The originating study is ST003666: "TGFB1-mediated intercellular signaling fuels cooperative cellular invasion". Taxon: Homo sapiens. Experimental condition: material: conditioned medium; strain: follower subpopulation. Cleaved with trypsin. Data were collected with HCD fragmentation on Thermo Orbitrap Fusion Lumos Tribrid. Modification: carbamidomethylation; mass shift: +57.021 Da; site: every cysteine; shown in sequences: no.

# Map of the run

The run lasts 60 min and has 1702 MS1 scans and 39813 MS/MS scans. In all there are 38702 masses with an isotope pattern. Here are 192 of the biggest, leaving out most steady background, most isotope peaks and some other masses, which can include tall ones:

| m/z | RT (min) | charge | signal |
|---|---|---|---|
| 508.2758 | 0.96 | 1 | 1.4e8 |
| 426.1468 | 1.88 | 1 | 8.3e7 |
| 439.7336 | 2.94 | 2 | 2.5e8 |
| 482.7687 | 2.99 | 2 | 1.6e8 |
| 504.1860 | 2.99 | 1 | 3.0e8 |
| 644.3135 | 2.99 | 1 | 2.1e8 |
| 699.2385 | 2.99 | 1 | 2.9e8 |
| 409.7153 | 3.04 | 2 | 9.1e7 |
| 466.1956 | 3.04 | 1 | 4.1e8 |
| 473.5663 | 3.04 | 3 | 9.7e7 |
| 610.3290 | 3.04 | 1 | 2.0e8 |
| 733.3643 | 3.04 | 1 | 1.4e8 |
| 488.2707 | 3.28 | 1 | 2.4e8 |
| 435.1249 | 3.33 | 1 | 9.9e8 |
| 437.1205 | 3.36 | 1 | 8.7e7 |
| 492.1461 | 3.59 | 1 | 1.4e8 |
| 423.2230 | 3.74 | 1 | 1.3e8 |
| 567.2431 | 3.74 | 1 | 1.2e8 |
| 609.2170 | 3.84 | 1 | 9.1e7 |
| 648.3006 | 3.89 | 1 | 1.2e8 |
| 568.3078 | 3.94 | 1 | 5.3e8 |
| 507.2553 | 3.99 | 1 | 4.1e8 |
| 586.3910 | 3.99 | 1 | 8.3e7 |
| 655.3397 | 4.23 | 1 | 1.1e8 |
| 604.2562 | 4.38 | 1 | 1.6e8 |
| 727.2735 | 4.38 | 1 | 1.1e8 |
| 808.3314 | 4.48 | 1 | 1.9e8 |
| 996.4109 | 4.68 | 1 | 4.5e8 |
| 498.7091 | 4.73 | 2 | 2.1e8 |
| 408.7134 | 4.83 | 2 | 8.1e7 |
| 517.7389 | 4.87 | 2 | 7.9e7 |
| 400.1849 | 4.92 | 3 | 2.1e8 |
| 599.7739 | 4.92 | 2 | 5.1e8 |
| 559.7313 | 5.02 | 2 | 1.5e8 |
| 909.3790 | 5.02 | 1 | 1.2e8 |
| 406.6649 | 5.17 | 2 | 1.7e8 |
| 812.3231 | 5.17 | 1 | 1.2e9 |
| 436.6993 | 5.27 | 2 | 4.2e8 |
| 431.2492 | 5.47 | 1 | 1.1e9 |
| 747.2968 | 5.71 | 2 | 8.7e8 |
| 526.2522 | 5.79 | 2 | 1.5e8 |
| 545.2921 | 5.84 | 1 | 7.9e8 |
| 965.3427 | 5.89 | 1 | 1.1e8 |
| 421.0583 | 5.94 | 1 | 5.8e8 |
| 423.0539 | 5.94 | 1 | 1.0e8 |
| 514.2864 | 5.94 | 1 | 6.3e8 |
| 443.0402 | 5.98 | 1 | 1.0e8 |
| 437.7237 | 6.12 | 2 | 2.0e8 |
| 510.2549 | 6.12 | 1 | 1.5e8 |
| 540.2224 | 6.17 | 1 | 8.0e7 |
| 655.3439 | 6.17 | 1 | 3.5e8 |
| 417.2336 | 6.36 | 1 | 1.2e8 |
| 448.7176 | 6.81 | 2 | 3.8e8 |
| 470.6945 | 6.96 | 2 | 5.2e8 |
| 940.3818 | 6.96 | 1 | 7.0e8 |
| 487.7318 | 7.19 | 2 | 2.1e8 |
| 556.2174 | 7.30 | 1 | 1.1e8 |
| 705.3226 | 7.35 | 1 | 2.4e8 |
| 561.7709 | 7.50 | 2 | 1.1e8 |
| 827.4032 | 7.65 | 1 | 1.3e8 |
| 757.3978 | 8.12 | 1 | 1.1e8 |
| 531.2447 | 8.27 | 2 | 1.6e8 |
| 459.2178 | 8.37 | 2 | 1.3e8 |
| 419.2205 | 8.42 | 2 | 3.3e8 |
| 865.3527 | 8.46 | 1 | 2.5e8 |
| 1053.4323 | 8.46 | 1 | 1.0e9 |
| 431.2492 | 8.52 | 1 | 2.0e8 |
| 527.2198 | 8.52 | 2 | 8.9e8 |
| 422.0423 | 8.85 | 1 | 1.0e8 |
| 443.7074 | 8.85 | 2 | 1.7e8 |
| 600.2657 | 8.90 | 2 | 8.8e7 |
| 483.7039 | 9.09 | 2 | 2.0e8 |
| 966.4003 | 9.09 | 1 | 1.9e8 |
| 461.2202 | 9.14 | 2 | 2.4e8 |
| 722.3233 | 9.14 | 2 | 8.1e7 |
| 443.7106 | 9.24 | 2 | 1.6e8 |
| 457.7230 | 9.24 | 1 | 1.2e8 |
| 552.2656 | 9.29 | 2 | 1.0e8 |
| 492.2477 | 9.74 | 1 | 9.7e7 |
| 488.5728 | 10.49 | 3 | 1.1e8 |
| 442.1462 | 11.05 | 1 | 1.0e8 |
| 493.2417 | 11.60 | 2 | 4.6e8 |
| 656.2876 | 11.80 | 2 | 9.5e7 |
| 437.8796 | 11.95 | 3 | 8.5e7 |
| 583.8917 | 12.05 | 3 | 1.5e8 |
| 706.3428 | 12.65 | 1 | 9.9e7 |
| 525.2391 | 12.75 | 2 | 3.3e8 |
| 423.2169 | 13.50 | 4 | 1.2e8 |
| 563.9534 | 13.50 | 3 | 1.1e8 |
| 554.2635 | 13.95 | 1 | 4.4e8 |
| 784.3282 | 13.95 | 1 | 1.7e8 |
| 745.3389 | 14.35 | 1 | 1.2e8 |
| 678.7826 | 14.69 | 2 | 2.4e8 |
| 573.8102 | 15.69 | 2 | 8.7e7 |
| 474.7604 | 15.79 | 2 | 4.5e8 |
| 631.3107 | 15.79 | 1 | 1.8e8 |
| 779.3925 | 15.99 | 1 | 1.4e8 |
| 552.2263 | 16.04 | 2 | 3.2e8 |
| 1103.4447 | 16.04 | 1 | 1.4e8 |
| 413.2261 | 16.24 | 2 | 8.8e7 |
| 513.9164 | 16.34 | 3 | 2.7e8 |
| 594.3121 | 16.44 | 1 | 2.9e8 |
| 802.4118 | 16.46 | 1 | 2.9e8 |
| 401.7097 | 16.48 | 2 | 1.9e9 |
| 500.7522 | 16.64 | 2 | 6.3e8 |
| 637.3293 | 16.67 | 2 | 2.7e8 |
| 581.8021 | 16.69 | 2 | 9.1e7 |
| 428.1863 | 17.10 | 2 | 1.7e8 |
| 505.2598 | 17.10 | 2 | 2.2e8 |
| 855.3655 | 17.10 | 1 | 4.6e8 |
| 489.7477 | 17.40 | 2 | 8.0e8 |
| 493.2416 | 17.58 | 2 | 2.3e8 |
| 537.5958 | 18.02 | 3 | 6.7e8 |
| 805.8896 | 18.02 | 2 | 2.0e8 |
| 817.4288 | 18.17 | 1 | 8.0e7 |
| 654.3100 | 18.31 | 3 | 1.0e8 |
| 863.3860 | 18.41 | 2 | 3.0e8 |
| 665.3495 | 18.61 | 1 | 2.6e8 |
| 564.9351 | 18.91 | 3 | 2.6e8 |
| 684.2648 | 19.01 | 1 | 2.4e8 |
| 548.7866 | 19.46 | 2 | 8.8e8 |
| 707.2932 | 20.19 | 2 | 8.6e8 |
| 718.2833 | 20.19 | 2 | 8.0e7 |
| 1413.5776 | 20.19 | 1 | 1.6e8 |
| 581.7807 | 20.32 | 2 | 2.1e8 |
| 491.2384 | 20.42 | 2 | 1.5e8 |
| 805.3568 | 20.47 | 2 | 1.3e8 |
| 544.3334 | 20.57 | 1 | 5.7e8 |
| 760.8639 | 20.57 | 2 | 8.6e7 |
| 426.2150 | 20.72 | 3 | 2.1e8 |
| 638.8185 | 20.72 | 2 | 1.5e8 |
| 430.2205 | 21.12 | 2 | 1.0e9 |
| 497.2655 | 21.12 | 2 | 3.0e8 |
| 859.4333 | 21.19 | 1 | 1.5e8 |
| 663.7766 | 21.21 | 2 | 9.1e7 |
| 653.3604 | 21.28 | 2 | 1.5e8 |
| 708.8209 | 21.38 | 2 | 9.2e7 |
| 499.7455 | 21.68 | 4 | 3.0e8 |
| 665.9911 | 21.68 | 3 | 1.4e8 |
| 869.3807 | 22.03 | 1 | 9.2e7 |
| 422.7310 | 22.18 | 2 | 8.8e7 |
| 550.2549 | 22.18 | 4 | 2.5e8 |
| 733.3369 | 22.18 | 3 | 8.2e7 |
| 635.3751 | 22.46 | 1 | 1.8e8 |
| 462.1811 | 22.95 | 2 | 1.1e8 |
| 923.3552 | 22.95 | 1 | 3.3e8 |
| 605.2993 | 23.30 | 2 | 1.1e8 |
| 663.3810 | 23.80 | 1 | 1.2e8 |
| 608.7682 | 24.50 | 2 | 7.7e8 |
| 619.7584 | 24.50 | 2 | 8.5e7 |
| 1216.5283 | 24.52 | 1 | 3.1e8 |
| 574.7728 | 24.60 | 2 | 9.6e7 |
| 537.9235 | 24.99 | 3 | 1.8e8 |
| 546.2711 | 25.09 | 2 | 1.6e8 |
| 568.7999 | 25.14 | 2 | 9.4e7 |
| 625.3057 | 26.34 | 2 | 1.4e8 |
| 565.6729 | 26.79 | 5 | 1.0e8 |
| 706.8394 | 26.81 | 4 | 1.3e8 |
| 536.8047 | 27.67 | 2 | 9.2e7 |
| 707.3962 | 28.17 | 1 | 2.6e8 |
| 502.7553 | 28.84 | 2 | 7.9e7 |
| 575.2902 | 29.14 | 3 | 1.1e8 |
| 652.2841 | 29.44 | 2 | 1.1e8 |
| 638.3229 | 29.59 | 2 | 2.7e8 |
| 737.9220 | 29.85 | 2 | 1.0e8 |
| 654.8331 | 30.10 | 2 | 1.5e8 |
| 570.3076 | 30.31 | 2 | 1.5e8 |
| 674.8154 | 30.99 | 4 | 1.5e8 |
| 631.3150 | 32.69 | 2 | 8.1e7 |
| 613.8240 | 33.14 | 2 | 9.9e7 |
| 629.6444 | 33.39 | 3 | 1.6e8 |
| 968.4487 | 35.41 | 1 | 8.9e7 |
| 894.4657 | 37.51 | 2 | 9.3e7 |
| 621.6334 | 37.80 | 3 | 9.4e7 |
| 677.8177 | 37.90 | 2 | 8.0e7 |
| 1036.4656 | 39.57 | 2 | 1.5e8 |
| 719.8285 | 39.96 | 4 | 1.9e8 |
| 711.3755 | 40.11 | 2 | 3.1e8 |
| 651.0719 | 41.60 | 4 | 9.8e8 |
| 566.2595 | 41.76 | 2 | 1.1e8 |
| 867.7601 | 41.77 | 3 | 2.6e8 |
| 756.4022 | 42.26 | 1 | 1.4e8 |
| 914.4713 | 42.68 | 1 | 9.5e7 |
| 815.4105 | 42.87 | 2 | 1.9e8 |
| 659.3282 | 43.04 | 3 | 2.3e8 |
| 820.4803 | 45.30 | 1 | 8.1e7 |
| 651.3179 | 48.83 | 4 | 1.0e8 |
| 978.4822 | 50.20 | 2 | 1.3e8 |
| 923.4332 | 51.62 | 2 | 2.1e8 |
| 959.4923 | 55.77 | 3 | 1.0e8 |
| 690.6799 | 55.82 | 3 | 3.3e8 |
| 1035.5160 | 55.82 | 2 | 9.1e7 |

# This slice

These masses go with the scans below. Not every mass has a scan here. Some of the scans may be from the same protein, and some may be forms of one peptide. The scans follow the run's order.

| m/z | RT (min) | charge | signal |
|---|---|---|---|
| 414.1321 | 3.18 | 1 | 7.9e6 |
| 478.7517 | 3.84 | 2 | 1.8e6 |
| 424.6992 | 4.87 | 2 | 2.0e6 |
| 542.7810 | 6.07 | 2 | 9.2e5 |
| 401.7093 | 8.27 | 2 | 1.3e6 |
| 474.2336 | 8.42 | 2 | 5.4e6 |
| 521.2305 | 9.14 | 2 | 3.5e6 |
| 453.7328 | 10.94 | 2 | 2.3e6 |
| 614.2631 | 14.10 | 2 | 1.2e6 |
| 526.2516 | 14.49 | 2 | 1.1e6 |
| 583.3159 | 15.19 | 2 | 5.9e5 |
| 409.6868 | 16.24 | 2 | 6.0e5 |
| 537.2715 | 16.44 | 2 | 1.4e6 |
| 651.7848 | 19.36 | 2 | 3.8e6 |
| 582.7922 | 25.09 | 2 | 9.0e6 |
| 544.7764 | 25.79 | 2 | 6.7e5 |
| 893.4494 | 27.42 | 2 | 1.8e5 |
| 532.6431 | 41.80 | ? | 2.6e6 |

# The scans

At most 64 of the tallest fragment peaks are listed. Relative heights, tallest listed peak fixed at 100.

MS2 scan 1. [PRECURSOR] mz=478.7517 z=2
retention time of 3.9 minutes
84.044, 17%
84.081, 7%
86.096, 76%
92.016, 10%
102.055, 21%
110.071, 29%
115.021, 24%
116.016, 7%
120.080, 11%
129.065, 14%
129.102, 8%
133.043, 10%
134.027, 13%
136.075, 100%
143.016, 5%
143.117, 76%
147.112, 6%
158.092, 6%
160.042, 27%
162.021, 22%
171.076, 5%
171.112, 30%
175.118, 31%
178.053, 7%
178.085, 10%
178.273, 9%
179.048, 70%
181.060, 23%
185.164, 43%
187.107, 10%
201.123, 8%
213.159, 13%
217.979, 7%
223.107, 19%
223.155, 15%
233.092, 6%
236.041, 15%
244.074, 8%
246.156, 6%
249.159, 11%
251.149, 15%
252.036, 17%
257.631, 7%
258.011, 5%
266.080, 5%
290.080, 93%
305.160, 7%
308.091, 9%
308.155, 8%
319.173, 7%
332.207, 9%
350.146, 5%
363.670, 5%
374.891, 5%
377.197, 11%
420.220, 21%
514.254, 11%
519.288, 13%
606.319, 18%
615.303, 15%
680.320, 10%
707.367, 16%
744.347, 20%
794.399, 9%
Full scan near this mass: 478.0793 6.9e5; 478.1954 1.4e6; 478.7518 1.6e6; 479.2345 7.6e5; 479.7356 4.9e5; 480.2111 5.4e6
Best match: LVETHMAR, probability 90%
From: Amyloid-beta precursor protein (APP, P05067)
Ion assignments:
- 175.118: y1
- 246.156: y2
- 377.197: y3
- 514.254: y4
- 257.631: y4^2
- 615.303: y5
- 308.155: y5^2
- 744.347: y6
- 213.159: b2
- 158.092: y1-NH3
- 363.670: y6-H2O^2
- 185.164: a2
- 84.044: Imm-E-H2O
- 86.096: Imm-L/I
- 102.055: Imm-E
- 110.071: Imm-H

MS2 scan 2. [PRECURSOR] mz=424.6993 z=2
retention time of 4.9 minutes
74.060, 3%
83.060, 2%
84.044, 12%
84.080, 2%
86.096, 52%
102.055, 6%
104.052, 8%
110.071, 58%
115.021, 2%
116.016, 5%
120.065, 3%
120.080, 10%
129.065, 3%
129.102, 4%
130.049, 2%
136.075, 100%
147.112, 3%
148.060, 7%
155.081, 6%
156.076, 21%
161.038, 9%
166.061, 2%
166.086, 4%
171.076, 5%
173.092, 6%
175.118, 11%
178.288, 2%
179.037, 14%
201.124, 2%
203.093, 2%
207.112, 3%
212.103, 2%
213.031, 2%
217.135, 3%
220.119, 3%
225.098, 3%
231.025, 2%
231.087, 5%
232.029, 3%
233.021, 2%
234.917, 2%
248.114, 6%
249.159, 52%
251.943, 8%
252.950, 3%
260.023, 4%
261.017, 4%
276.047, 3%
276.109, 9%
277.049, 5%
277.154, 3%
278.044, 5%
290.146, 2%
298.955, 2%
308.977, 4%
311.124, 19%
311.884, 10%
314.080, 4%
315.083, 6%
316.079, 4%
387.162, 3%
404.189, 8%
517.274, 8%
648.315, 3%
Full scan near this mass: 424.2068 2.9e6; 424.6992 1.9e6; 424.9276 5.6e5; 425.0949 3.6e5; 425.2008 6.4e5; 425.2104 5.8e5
Best match: EAMLNDR, probability 75%; or something unlisted, probability 25%
From: Amyloid-beta precursor protein (APP, P05067) (or a close relative), if the peptide is right
Ion assignments:
- 175.118: y1
- 290.146: y2
- 404.189: y3
- 517.274: y4
- 648.315: y5
- 387.162: y3-NH3
- 102.055: a1
- 173.092: a2
- 84.044: Imm-E-H2O
- 86.096: Imm-L/I
- 104.052: Imm-M

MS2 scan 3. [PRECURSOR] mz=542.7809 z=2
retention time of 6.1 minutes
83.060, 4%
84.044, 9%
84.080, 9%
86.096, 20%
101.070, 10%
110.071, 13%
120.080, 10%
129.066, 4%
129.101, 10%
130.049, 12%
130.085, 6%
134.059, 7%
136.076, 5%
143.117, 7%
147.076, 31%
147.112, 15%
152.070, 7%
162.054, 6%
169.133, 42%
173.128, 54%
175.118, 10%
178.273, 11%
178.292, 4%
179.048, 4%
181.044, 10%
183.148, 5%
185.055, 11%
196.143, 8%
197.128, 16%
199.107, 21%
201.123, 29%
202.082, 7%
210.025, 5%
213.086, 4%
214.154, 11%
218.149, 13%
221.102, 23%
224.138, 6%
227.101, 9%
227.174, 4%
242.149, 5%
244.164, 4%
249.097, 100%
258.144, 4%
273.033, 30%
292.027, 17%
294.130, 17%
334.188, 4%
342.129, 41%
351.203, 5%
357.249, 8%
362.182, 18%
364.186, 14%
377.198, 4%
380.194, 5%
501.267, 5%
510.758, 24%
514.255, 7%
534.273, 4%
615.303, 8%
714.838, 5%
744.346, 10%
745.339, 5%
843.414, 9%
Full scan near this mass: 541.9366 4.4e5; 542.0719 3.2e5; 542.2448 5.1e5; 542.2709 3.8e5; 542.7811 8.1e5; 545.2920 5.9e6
Relative to scan 1, the neutral mass is about 128.06 Da heavier. Shared peaks include that scan's y1, y3, y4, y5 and y6.
Best match: QLVETHMAR, probability 90%
From: Amyloid-beta precursor protein (APP, P05067)
Ion assignments:
- 175.118: y1
- 377.198: y3
- 514.255: y4
- 615.303: y5
- 744.346: y6
- 843.414: y7
- 242.149: b2
- 224.138: b2-H2O
- 101.070: a1
- 214.154: a2
- 534.273: prec-NH3^2
- 84.044: Imm-E-H2O
- 86.096: Imm-L/I
- 110.071: Imm-H

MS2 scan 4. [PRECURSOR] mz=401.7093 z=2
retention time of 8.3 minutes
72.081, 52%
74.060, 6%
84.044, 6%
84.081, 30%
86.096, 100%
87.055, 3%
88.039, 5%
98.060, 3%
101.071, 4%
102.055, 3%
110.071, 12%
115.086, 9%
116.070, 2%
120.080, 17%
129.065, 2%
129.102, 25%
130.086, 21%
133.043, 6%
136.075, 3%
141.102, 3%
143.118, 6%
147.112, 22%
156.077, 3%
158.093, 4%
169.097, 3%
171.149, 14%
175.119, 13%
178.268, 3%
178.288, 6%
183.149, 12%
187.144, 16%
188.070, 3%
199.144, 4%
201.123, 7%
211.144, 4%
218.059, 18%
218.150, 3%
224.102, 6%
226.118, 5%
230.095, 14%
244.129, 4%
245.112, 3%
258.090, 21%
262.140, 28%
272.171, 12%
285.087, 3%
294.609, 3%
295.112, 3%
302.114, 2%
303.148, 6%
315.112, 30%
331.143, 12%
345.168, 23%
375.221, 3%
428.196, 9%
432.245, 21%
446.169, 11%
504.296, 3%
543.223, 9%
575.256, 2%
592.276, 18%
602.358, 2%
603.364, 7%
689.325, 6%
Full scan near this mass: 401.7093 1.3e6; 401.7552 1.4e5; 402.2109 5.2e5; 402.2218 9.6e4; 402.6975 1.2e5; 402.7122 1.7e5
Best match: LPCGIDK, probability 99%
From: Amyloid-beta precursor protein (APP, P05067)
Ion assignments:
- 147.112: y1
- 262.140: y2
- 375.221: y3
- 432.245: y4
- 592.276: y5
- 689.325: y6
- 345.168: y6^2
- 211.144: b2
- 428.196: b4
- 129.102: y1-H2O
- 130.086: y1-NH3
- 244.129: y2-H2O
- 245.112: y2-NH3
- 183.149: a2
- 315.112: internal PCG
- 331.143: internal CGI
- 446.169: internal CGID
- 543.223: internal PCGID
- 84.081: Imm-K-NH3
- 86.096: Imm-L/I
- 88.039: Imm-D
- 133.043: Imm-C(cam)

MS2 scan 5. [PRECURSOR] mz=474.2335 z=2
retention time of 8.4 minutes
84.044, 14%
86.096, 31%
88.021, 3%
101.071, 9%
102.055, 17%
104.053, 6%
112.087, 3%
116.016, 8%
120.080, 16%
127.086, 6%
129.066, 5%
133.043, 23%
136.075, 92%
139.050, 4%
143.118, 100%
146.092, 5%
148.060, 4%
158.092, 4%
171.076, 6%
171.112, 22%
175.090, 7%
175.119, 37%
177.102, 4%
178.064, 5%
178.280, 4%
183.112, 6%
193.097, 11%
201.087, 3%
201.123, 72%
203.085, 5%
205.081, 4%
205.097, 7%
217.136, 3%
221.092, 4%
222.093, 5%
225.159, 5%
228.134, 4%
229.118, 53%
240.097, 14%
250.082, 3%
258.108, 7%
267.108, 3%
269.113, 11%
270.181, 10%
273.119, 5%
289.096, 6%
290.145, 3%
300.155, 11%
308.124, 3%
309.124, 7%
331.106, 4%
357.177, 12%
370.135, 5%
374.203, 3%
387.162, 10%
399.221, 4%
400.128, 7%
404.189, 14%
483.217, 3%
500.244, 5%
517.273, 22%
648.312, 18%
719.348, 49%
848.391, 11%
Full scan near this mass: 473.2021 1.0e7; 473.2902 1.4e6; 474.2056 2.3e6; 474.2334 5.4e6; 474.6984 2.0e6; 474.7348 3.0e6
Best match: VEAMLNDR, probability 99%
From: Amyloid-beta precursor protein (APP, P05067) (or a close relative)
Ion assignments:
- 175.119: y1
- 290.145: y2
- 404.189: y3
- 517.273: y4
- 648.312: y5
- 719.348: y6
- 848.391: y7
- 229.118: b2
- 300.155: b3
- 158.092: y1-NH3
- 273.119: y2-NH3
- 387.162: y3-NH3
- 500.244: y4-NH3
- 201.123: a2
- 175.090: internal AM-CO
- 201.087: internal EA
- 203.085: internal AM
- 228.134: internal LN
- 84.044: Imm-E-H2O
- 86.096: Imm-L/I
- 102.055: Imm-E
- 104.053: Imm-M
- 112.087: Imm-R-NH3

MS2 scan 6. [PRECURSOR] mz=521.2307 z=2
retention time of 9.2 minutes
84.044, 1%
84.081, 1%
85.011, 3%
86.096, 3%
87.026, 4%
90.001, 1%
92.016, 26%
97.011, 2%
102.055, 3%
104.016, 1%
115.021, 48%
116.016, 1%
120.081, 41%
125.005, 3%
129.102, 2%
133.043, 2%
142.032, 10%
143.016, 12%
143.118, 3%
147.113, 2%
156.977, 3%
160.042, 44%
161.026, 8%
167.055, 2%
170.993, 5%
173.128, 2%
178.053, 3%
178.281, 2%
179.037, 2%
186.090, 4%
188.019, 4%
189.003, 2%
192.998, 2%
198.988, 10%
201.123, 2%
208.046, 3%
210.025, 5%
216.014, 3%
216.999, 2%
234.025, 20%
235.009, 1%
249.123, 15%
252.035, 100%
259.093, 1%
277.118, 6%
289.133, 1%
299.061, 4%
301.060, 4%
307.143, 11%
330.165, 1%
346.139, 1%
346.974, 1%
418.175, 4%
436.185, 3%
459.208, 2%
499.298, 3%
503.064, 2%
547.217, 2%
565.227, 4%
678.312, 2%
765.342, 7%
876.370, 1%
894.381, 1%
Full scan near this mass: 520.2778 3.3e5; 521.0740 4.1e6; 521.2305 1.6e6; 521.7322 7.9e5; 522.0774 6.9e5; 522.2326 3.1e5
Best match: FESLEECK, probability 99%
From: Tissue factor pathway inhibitor (TFPI, P10646)
Ion assignments:
- 147.113: y1
- 307.143: y2
- 436.185: y3
- 565.227: y4
- 678.312: y5
- 765.342: y6
- 894.381: y7
- 277.118: b2
- 129.102: y1-H2O
- 289.133: y2-H2O
- 418.175: y3-H2O
- 547.217: y4-H2O
- 876.370: y7-H2O
- 346.139: b3-H2O
- 249.123: a2
- 330.165: internal ESL
- 459.208: internal ESLE
- 84.044: Imm-E-H2O
- 84.081: Imm-K-NH3
- 86.096: Imm-L/I
- 102.055: Imm-E
- 120.081: Imm-F
- 133.043: Imm-C(cam)

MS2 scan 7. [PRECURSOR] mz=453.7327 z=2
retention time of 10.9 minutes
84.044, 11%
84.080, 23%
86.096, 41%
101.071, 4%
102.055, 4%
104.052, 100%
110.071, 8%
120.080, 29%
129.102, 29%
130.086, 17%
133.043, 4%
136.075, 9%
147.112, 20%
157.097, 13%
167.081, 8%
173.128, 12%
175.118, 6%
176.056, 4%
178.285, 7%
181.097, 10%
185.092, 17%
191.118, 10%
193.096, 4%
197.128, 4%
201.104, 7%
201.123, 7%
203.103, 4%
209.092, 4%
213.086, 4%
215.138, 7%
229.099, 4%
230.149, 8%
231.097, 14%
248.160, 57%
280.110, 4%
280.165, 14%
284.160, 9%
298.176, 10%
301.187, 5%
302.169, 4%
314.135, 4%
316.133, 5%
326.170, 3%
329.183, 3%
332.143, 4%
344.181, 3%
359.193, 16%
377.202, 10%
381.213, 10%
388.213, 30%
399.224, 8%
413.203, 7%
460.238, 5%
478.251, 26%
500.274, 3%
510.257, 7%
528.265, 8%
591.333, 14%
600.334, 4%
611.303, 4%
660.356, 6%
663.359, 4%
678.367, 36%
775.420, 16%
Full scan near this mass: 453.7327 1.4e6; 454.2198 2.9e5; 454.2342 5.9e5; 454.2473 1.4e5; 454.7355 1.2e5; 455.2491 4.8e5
Best match: MPSLTETK, probability 99%
From: Amyloid-beta precursor protein (APP, P05067)
Ion assignments:
- 147.112: y1
- 248.160: y2
- 377.202: y3
- 478.251: y4
- 591.333: y5
- 678.367: y6
- 775.420: y7
- 388.213: y7^2
- 229.099: b2
- 316.133: b3
- 129.102: y1-H2O
- 130.086: y1-NH3
- 230.149: y2-H2O
- 359.193: y3-H2O
- 460.238: y4-H2O
- 660.356: y6-H2O
- 201.104: a2
- 157.097: internal PS-CO
- 167.081: internal PS-H2O
- 173.128: internal SL-CO
- 185.092: internal PS
- 197.128: internal LT-H2O
- 201.123: internal SL
- 203.103: internal TE-CO
- 213.086: internal TE-H2O
- 215.138: internal LT
- 231.097: internal TE
- 280.165: internal PSL-H2O
- 284.160: internal SLT-H2O
- 298.176: internal PSL
- 302.169: internal SLT
- 314.135: internal TET-H2O
- 326.170: internal LTE-H2O
- 332.143: internal TET
- 344.181: internal LTE
- 399.224: internal PSLT
- 528.265: internal PSLTE
- 84.044: Imm-E-H2O
- 84.080: Imm-K-NH3
- 86.096: Imm-L/I
- 102.055: Imm-E
- 104.052: Imm-M

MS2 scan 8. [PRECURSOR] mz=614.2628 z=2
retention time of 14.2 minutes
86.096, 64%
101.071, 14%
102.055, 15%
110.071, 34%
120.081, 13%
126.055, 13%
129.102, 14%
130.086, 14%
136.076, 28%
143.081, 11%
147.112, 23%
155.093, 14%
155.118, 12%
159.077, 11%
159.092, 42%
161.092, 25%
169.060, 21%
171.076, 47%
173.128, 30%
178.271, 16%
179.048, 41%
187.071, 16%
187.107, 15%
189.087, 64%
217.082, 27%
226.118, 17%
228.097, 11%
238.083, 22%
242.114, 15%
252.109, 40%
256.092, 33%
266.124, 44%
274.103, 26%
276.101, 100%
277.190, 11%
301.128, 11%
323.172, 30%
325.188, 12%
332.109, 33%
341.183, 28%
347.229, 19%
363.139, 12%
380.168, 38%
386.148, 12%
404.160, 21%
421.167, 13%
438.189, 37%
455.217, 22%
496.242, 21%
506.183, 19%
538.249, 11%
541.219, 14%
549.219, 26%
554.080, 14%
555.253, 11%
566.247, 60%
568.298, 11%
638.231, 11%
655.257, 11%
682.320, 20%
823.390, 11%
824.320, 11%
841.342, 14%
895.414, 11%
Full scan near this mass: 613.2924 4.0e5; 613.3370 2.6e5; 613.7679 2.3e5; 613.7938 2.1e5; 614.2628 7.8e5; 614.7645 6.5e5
Best match: EGSIWNHQPC, probability 99%
From: Vesicular integral-membrane protein VIP36 (LMAN2, Q12907)
Ion assignments:
- 179.048: y1
- 276.101: y2
- 404.160: y3
- 541.219: y4
- 655.257: y5
- 841.342: y6
- 187.071: b2
- 274.103: b3
- 386.148: y3-H2O
- 638.231: y5-NH3
- 824.320: y6-NH3
- 169.060: b2-H2O
- 256.092: b3-H2O
- 555.253: b5-H2O
- 102.055: a1
- 159.077: a2
- 380.168: internal NHQ
- 438.189: internal WNH
- 566.247: internal WNHQ
- 86.096: Imm-L/I
- 101.071: Imm-Q
- 110.071: Imm-H
- 159.092: Imm-W

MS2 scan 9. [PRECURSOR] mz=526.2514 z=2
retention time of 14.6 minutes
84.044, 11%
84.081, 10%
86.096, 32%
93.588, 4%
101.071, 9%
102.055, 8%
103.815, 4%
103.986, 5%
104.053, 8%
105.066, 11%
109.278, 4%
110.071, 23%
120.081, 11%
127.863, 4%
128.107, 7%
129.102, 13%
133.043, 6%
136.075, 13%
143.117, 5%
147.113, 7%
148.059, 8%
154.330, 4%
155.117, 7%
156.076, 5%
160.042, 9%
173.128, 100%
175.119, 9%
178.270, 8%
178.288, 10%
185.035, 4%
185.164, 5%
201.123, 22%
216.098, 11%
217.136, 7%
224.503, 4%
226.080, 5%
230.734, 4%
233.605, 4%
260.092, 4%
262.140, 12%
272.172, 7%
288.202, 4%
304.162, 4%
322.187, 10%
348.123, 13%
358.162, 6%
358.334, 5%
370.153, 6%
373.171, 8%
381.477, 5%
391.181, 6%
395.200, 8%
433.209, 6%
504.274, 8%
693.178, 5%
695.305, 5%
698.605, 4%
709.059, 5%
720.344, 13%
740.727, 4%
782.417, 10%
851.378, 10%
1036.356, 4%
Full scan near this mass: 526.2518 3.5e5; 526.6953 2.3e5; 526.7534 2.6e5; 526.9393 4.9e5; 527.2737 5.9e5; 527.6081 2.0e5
Best match: TVMTDLEDK, probability 99%
From: Vesicular integral-membrane protein VIP36 (LMAN2, Q12907)
Ion assignments:
- 147.113: y1
- 262.140: y2
- 391.181: y3
- 504.274: y4
- 720.344: y6
- 851.378: y7
- 201.123: b2
- 433.209: b4
- 129.102: y1-H2O
- 373.171: y3-H2O
- 173.128: a2
- 348.123: internal MTD
- 358.162: internal DLE
- 84.044: Imm-E-H2O
- 84.081: Imm-K-NH3
- 86.096: Imm-L/I
- 102.055: Imm-E
- 104.053: Imm-M

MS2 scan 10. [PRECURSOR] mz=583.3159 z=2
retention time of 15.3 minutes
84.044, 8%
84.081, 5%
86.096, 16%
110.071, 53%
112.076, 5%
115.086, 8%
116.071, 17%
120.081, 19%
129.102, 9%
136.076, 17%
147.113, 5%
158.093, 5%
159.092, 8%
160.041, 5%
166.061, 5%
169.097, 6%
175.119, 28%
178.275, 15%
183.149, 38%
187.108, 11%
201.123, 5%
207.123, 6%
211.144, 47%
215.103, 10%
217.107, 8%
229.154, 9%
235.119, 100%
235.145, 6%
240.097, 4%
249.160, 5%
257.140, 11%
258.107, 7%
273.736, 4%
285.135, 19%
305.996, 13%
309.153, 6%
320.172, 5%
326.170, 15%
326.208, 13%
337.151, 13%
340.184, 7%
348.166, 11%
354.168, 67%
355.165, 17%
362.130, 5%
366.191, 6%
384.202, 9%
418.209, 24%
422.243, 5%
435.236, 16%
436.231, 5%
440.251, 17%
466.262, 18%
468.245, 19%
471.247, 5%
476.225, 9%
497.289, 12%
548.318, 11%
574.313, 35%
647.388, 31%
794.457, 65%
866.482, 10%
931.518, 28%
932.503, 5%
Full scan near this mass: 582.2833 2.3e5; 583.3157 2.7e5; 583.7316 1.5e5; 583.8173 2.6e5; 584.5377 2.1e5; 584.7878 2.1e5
Best match: HPHFVIPYR, probability 99%
From: Amyloid-beta precursor protein (APP, P05067)
Ion assignments:
- 175.119: y1
- 435.236: y3
- 548.318: y4
- 647.388: y5
- 794.457: y6
- 931.518: y7
- 466.262: y7^2
- 235.119: b2
- 158.093: y1-NH3
- 320.172: y2-H2O
- 418.209: y3-NH3
- 217.107: b2-H2O
- 354.168: b3-H2O
- 207.123: a2
- 574.313: prec-H2O^2
- 183.149: internal IP-CO
- 211.144: internal IP
- 257.140: internal HF-CO
- 285.135: internal HF
- 384.202: internal HFV
- 497.289: internal HFVI
- 86.096: Imm-L/I
- 110.071: Imm-H
- 120.081: Imm-F
- 136.076: Imm-Y

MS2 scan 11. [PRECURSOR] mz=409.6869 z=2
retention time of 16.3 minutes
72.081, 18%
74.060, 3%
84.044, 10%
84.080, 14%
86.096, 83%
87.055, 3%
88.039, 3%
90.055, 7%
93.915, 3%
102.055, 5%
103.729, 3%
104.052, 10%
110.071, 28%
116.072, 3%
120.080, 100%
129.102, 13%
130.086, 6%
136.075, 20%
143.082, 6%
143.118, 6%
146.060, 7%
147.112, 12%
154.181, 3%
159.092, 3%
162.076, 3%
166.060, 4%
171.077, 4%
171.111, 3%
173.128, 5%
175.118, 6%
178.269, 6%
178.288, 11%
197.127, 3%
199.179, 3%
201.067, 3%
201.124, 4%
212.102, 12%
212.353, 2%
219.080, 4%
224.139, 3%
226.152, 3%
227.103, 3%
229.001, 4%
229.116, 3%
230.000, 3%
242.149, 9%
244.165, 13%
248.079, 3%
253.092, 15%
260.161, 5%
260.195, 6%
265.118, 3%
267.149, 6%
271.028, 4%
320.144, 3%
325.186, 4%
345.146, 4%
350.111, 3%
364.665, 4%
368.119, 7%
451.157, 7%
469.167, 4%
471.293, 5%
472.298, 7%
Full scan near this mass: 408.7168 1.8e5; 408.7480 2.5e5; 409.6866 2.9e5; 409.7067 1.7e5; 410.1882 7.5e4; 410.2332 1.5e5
Best match: none found

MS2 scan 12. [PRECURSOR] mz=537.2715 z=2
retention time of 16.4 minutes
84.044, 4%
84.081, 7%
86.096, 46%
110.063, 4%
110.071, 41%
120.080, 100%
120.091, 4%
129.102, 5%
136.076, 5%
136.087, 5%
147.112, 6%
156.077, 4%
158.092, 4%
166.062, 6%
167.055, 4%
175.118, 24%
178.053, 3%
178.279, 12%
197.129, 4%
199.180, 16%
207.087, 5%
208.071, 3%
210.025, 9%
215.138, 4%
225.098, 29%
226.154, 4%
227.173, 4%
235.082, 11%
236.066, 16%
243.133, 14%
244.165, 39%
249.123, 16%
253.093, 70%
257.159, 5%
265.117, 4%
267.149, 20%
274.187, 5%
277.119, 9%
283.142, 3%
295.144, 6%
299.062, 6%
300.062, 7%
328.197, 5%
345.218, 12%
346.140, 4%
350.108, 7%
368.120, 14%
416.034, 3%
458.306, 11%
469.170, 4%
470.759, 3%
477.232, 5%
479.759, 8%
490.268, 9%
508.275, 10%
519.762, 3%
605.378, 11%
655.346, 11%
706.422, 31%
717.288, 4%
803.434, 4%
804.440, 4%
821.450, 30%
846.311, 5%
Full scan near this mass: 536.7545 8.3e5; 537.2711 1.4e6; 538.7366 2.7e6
Best match: DHDTFLAVR, probability 99%
From: Vesicular integral-membrane protein VIP36 (LMAN2, Q12907)
Ion assignments:
- 175.118: y1
- 274.187: y2
- 458.306: y4
- 605.378: y5
- 706.422: y6
- 821.450: y7
- 479.759: y8^2
- 253.093: b2
- 368.120: b3
- 469.170: b4
- 158.092: y1-NH3
- 257.159: y2-NH3
- 328.197: y3-NH3
- 803.434: y7-H2O
- 235.082: b2-H2O
- 350.108: b3-H2O
- 225.098: a2
- 249.123: internal TF
- 477.232: internal DTFL
- 86.096: Imm-L/I
- 110.071: Imm-H
- 120.080: Imm-F

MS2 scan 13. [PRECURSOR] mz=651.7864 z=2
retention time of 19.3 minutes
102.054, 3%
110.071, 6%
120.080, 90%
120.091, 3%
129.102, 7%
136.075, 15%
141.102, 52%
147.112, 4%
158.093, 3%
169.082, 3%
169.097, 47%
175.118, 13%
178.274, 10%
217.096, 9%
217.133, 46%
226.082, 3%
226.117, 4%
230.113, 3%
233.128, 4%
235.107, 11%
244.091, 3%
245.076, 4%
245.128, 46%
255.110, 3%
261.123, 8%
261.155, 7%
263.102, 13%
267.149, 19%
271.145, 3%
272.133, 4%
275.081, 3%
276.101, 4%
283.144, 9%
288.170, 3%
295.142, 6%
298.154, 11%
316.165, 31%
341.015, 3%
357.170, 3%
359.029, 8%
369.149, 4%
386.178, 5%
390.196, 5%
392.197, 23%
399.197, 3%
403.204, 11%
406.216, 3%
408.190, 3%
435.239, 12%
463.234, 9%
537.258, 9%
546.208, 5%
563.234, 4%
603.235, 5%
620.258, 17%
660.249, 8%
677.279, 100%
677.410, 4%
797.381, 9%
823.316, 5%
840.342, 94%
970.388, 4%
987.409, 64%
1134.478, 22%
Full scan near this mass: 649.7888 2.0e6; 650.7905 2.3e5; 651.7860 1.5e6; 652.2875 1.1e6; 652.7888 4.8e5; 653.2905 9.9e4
Best match: APFFYGGCGGNR, probability 99%
From: Amyloid-beta precursor protein (APP, P05067)
Ion assignments:
- 175.118: y1
- 403.204: y4
- 563.234: y5
- 620.258: y6
- 677.279: y7
- 840.342: y8
- 987.409: y9
- 1134.478: y10
- 169.097: b2
- 316.165: b3
- 463.234: b4
- 158.093: y1-NH3
- 272.133: y2-NH3
- 386.178: y4-NH3
- 546.208: y5-NH3
- 603.235: y6-NH3
- 660.249: y7-NH3
- 823.316: y8-NH3
- 970.388: y9-NH3
- 298.154: b3-H2O
- 141.102: a2
- 288.170: a3
- 435.239: a4
- 217.133: internal PF-CO
- 245.128: internal PF
- 267.149: internal FF-CO
- 275.081: internal GGC
- 295.142: internal FF
- 392.197: internal PFF
- 120.080: Imm-F
- 136.075: Imm-Y

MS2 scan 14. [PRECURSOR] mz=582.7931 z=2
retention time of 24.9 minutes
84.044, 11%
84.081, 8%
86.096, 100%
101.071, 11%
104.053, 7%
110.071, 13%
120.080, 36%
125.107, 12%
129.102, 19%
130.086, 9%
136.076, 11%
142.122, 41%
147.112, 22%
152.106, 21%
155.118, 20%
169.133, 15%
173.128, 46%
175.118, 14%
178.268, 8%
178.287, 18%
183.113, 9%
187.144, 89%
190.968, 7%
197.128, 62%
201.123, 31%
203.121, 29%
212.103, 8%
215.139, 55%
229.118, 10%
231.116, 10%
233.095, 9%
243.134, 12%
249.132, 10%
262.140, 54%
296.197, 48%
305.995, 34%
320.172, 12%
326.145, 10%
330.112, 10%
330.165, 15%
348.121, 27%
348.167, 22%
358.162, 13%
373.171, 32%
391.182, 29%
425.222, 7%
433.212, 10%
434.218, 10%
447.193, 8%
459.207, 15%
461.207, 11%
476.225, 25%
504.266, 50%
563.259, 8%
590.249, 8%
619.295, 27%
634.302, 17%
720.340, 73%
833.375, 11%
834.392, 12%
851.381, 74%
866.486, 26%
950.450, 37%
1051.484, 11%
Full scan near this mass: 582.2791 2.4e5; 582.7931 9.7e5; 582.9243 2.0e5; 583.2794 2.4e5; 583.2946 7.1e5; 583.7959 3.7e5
Against scan 9, the neutral mass is about 113.08 Da heavier. Shared peaks include that scan's y1, y2, y3, y4, y6 and y7.
Best match: LTVMTDLEDK, probability 99%
From: Vesicular integral-membrane protein VIP36 (LMAN2, Q12907)
Ion assignments:
- 147.112: y1
- 262.140: y2
- 391.182: y3
- 504.266: y4
- 619.295: y5
- 720.340: y6
- 851.381: y7
- 950.450: y8
- 215.139: b2
- 129.102: y1-H2O
- 130.086: y1-NH3
- 373.171: y3-H2O
- 833.375: y7-H2O
- 197.128: b2-H2O
- 296.197: b3-H2O
- 187.144: a2
- 173.128: internal TV-CO
- 183.113: internal TV-H2O
- 201.123: internal TV
- 203.121: internal VM-CO
- 229.118: internal DL
- 231.116: internal VM
- 233.095: internal MT
- 243.134: internal LE
- 330.112: internal MTD-H2O
- 330.165: internal TDL
- 348.121: internal MTD
- 358.162: internal DLE
- 433.212: internal TVMT
- 447.193: internal VMTD
- 459.207: internal TDLE
- 461.207: internal MTDL
- 84.044: Imm-E-H2O
- 84.081: Imm-K-NH3
- 86.096: Imm-L/I
- 104.053: Imm-M

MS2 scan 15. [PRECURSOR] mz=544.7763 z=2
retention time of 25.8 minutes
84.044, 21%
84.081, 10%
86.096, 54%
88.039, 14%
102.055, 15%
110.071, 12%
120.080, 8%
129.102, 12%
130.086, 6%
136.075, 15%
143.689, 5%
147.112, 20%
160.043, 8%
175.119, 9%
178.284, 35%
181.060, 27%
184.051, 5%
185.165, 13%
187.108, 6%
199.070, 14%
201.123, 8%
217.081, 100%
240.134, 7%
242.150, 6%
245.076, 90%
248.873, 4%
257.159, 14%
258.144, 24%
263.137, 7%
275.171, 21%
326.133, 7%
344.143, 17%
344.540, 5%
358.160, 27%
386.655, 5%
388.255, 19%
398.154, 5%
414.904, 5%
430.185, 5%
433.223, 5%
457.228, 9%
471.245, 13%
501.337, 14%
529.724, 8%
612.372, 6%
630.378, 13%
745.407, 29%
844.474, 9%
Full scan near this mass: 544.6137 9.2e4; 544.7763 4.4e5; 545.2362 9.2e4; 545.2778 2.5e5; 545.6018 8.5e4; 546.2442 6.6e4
Best match: DEVDELLQK, probability 99%
From: Amyloid-beta precursor protein (APP, P05067)
Ion assignments:
- 147.112: y1
- 275.171: y2
- 388.255: y3
- 501.337: y4
- 630.378: y5
- 745.407: y6
- 844.474: y7
- 245.076: b2
- 344.143: b3
- 129.102: y1-H2O
- 130.086: y1-NH3
- 257.159: y2-H2O
- 258.144: y2-NH3
- 612.372: y5-H2O
- 326.133: b3-H2O
- 88.039: a1
- 217.081: a2
- 242.150: internal LQ
- 358.160: internal DEL
- 457.228: internal VDEL
- 471.245: internal DELL
- 84.044: Imm-E-H2O
- 84.081: Imm-K-NH3
- 86.096: Imm-L/I
- 102.055: Imm-E

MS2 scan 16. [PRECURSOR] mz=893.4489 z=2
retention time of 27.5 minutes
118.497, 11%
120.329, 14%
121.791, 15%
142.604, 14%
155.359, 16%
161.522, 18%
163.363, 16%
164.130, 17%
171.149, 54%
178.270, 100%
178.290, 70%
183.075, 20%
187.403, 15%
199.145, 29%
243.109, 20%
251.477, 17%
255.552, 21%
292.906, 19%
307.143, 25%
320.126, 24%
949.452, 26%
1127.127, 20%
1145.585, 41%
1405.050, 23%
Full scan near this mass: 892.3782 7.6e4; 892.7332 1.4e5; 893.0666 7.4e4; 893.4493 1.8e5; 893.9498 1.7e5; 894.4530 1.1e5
Best match: VVEANQPVTIQNWCK, probability 85%; or something unlisted, probability 15%
From: Amyloid-beta precursor protein (APP, P05067)
Ion assignments:
- 307.143: y2
- 949.452: y7
- 1145.585: y9
- 199.145: b2
- 171.149: a2

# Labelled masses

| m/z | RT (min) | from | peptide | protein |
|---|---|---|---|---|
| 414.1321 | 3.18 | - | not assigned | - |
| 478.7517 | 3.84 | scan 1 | LVETHMAR | APP |
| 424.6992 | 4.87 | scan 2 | EAMLNDR (uncertain) | APP (or a close relative), if the peptide is right |
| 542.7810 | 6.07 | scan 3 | QLVETHMAR | APP |
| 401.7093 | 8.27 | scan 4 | LPCGIDK | APP |
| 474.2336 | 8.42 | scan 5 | VEAMLNDR | APP (or a close relative) |
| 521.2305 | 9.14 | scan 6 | FESLEECK | TFPI |
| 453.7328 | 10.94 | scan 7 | MPSLTETK | APP |
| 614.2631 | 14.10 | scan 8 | EGSIWNHQPC | LMAN2 |
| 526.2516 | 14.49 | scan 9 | TVMTDLEDK | LMAN2 |
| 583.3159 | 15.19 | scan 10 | HPHFVIPYR | APP |
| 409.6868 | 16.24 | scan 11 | not assigned | - |
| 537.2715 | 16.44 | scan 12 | DHDTFLAVR | LMAN2 |
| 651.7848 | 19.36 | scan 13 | APFFYGGCGGNR | APP |
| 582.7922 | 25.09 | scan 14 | LTVMTDLEDK | LMAN2 |
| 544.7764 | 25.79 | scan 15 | DEVDELLQK | APP |
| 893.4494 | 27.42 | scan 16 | VVEANQPVTIQNWCK | APP |
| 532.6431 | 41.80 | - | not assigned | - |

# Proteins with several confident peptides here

- Scans 1, 3, 4, 5, 7, 10, 13, 15 and 16: 9 peptides of Amyloid-beta precursor protein (APP, P05067). These scans cover residues 85-99, 108-116, 172-178, 317-328, 452-468, 560-568 and 594-601 of its 770 residues. 1 of the peptides could also come from a close relative. Scan 2 may belong here too.
- Scans 8, 9, 12 and 14: 4 peptides of Vesicular integral-membrane protein VIP36 (LMAN2, Q12907). These scans cover residues 98-107, 210-218 and 224-233 of its 356 residues.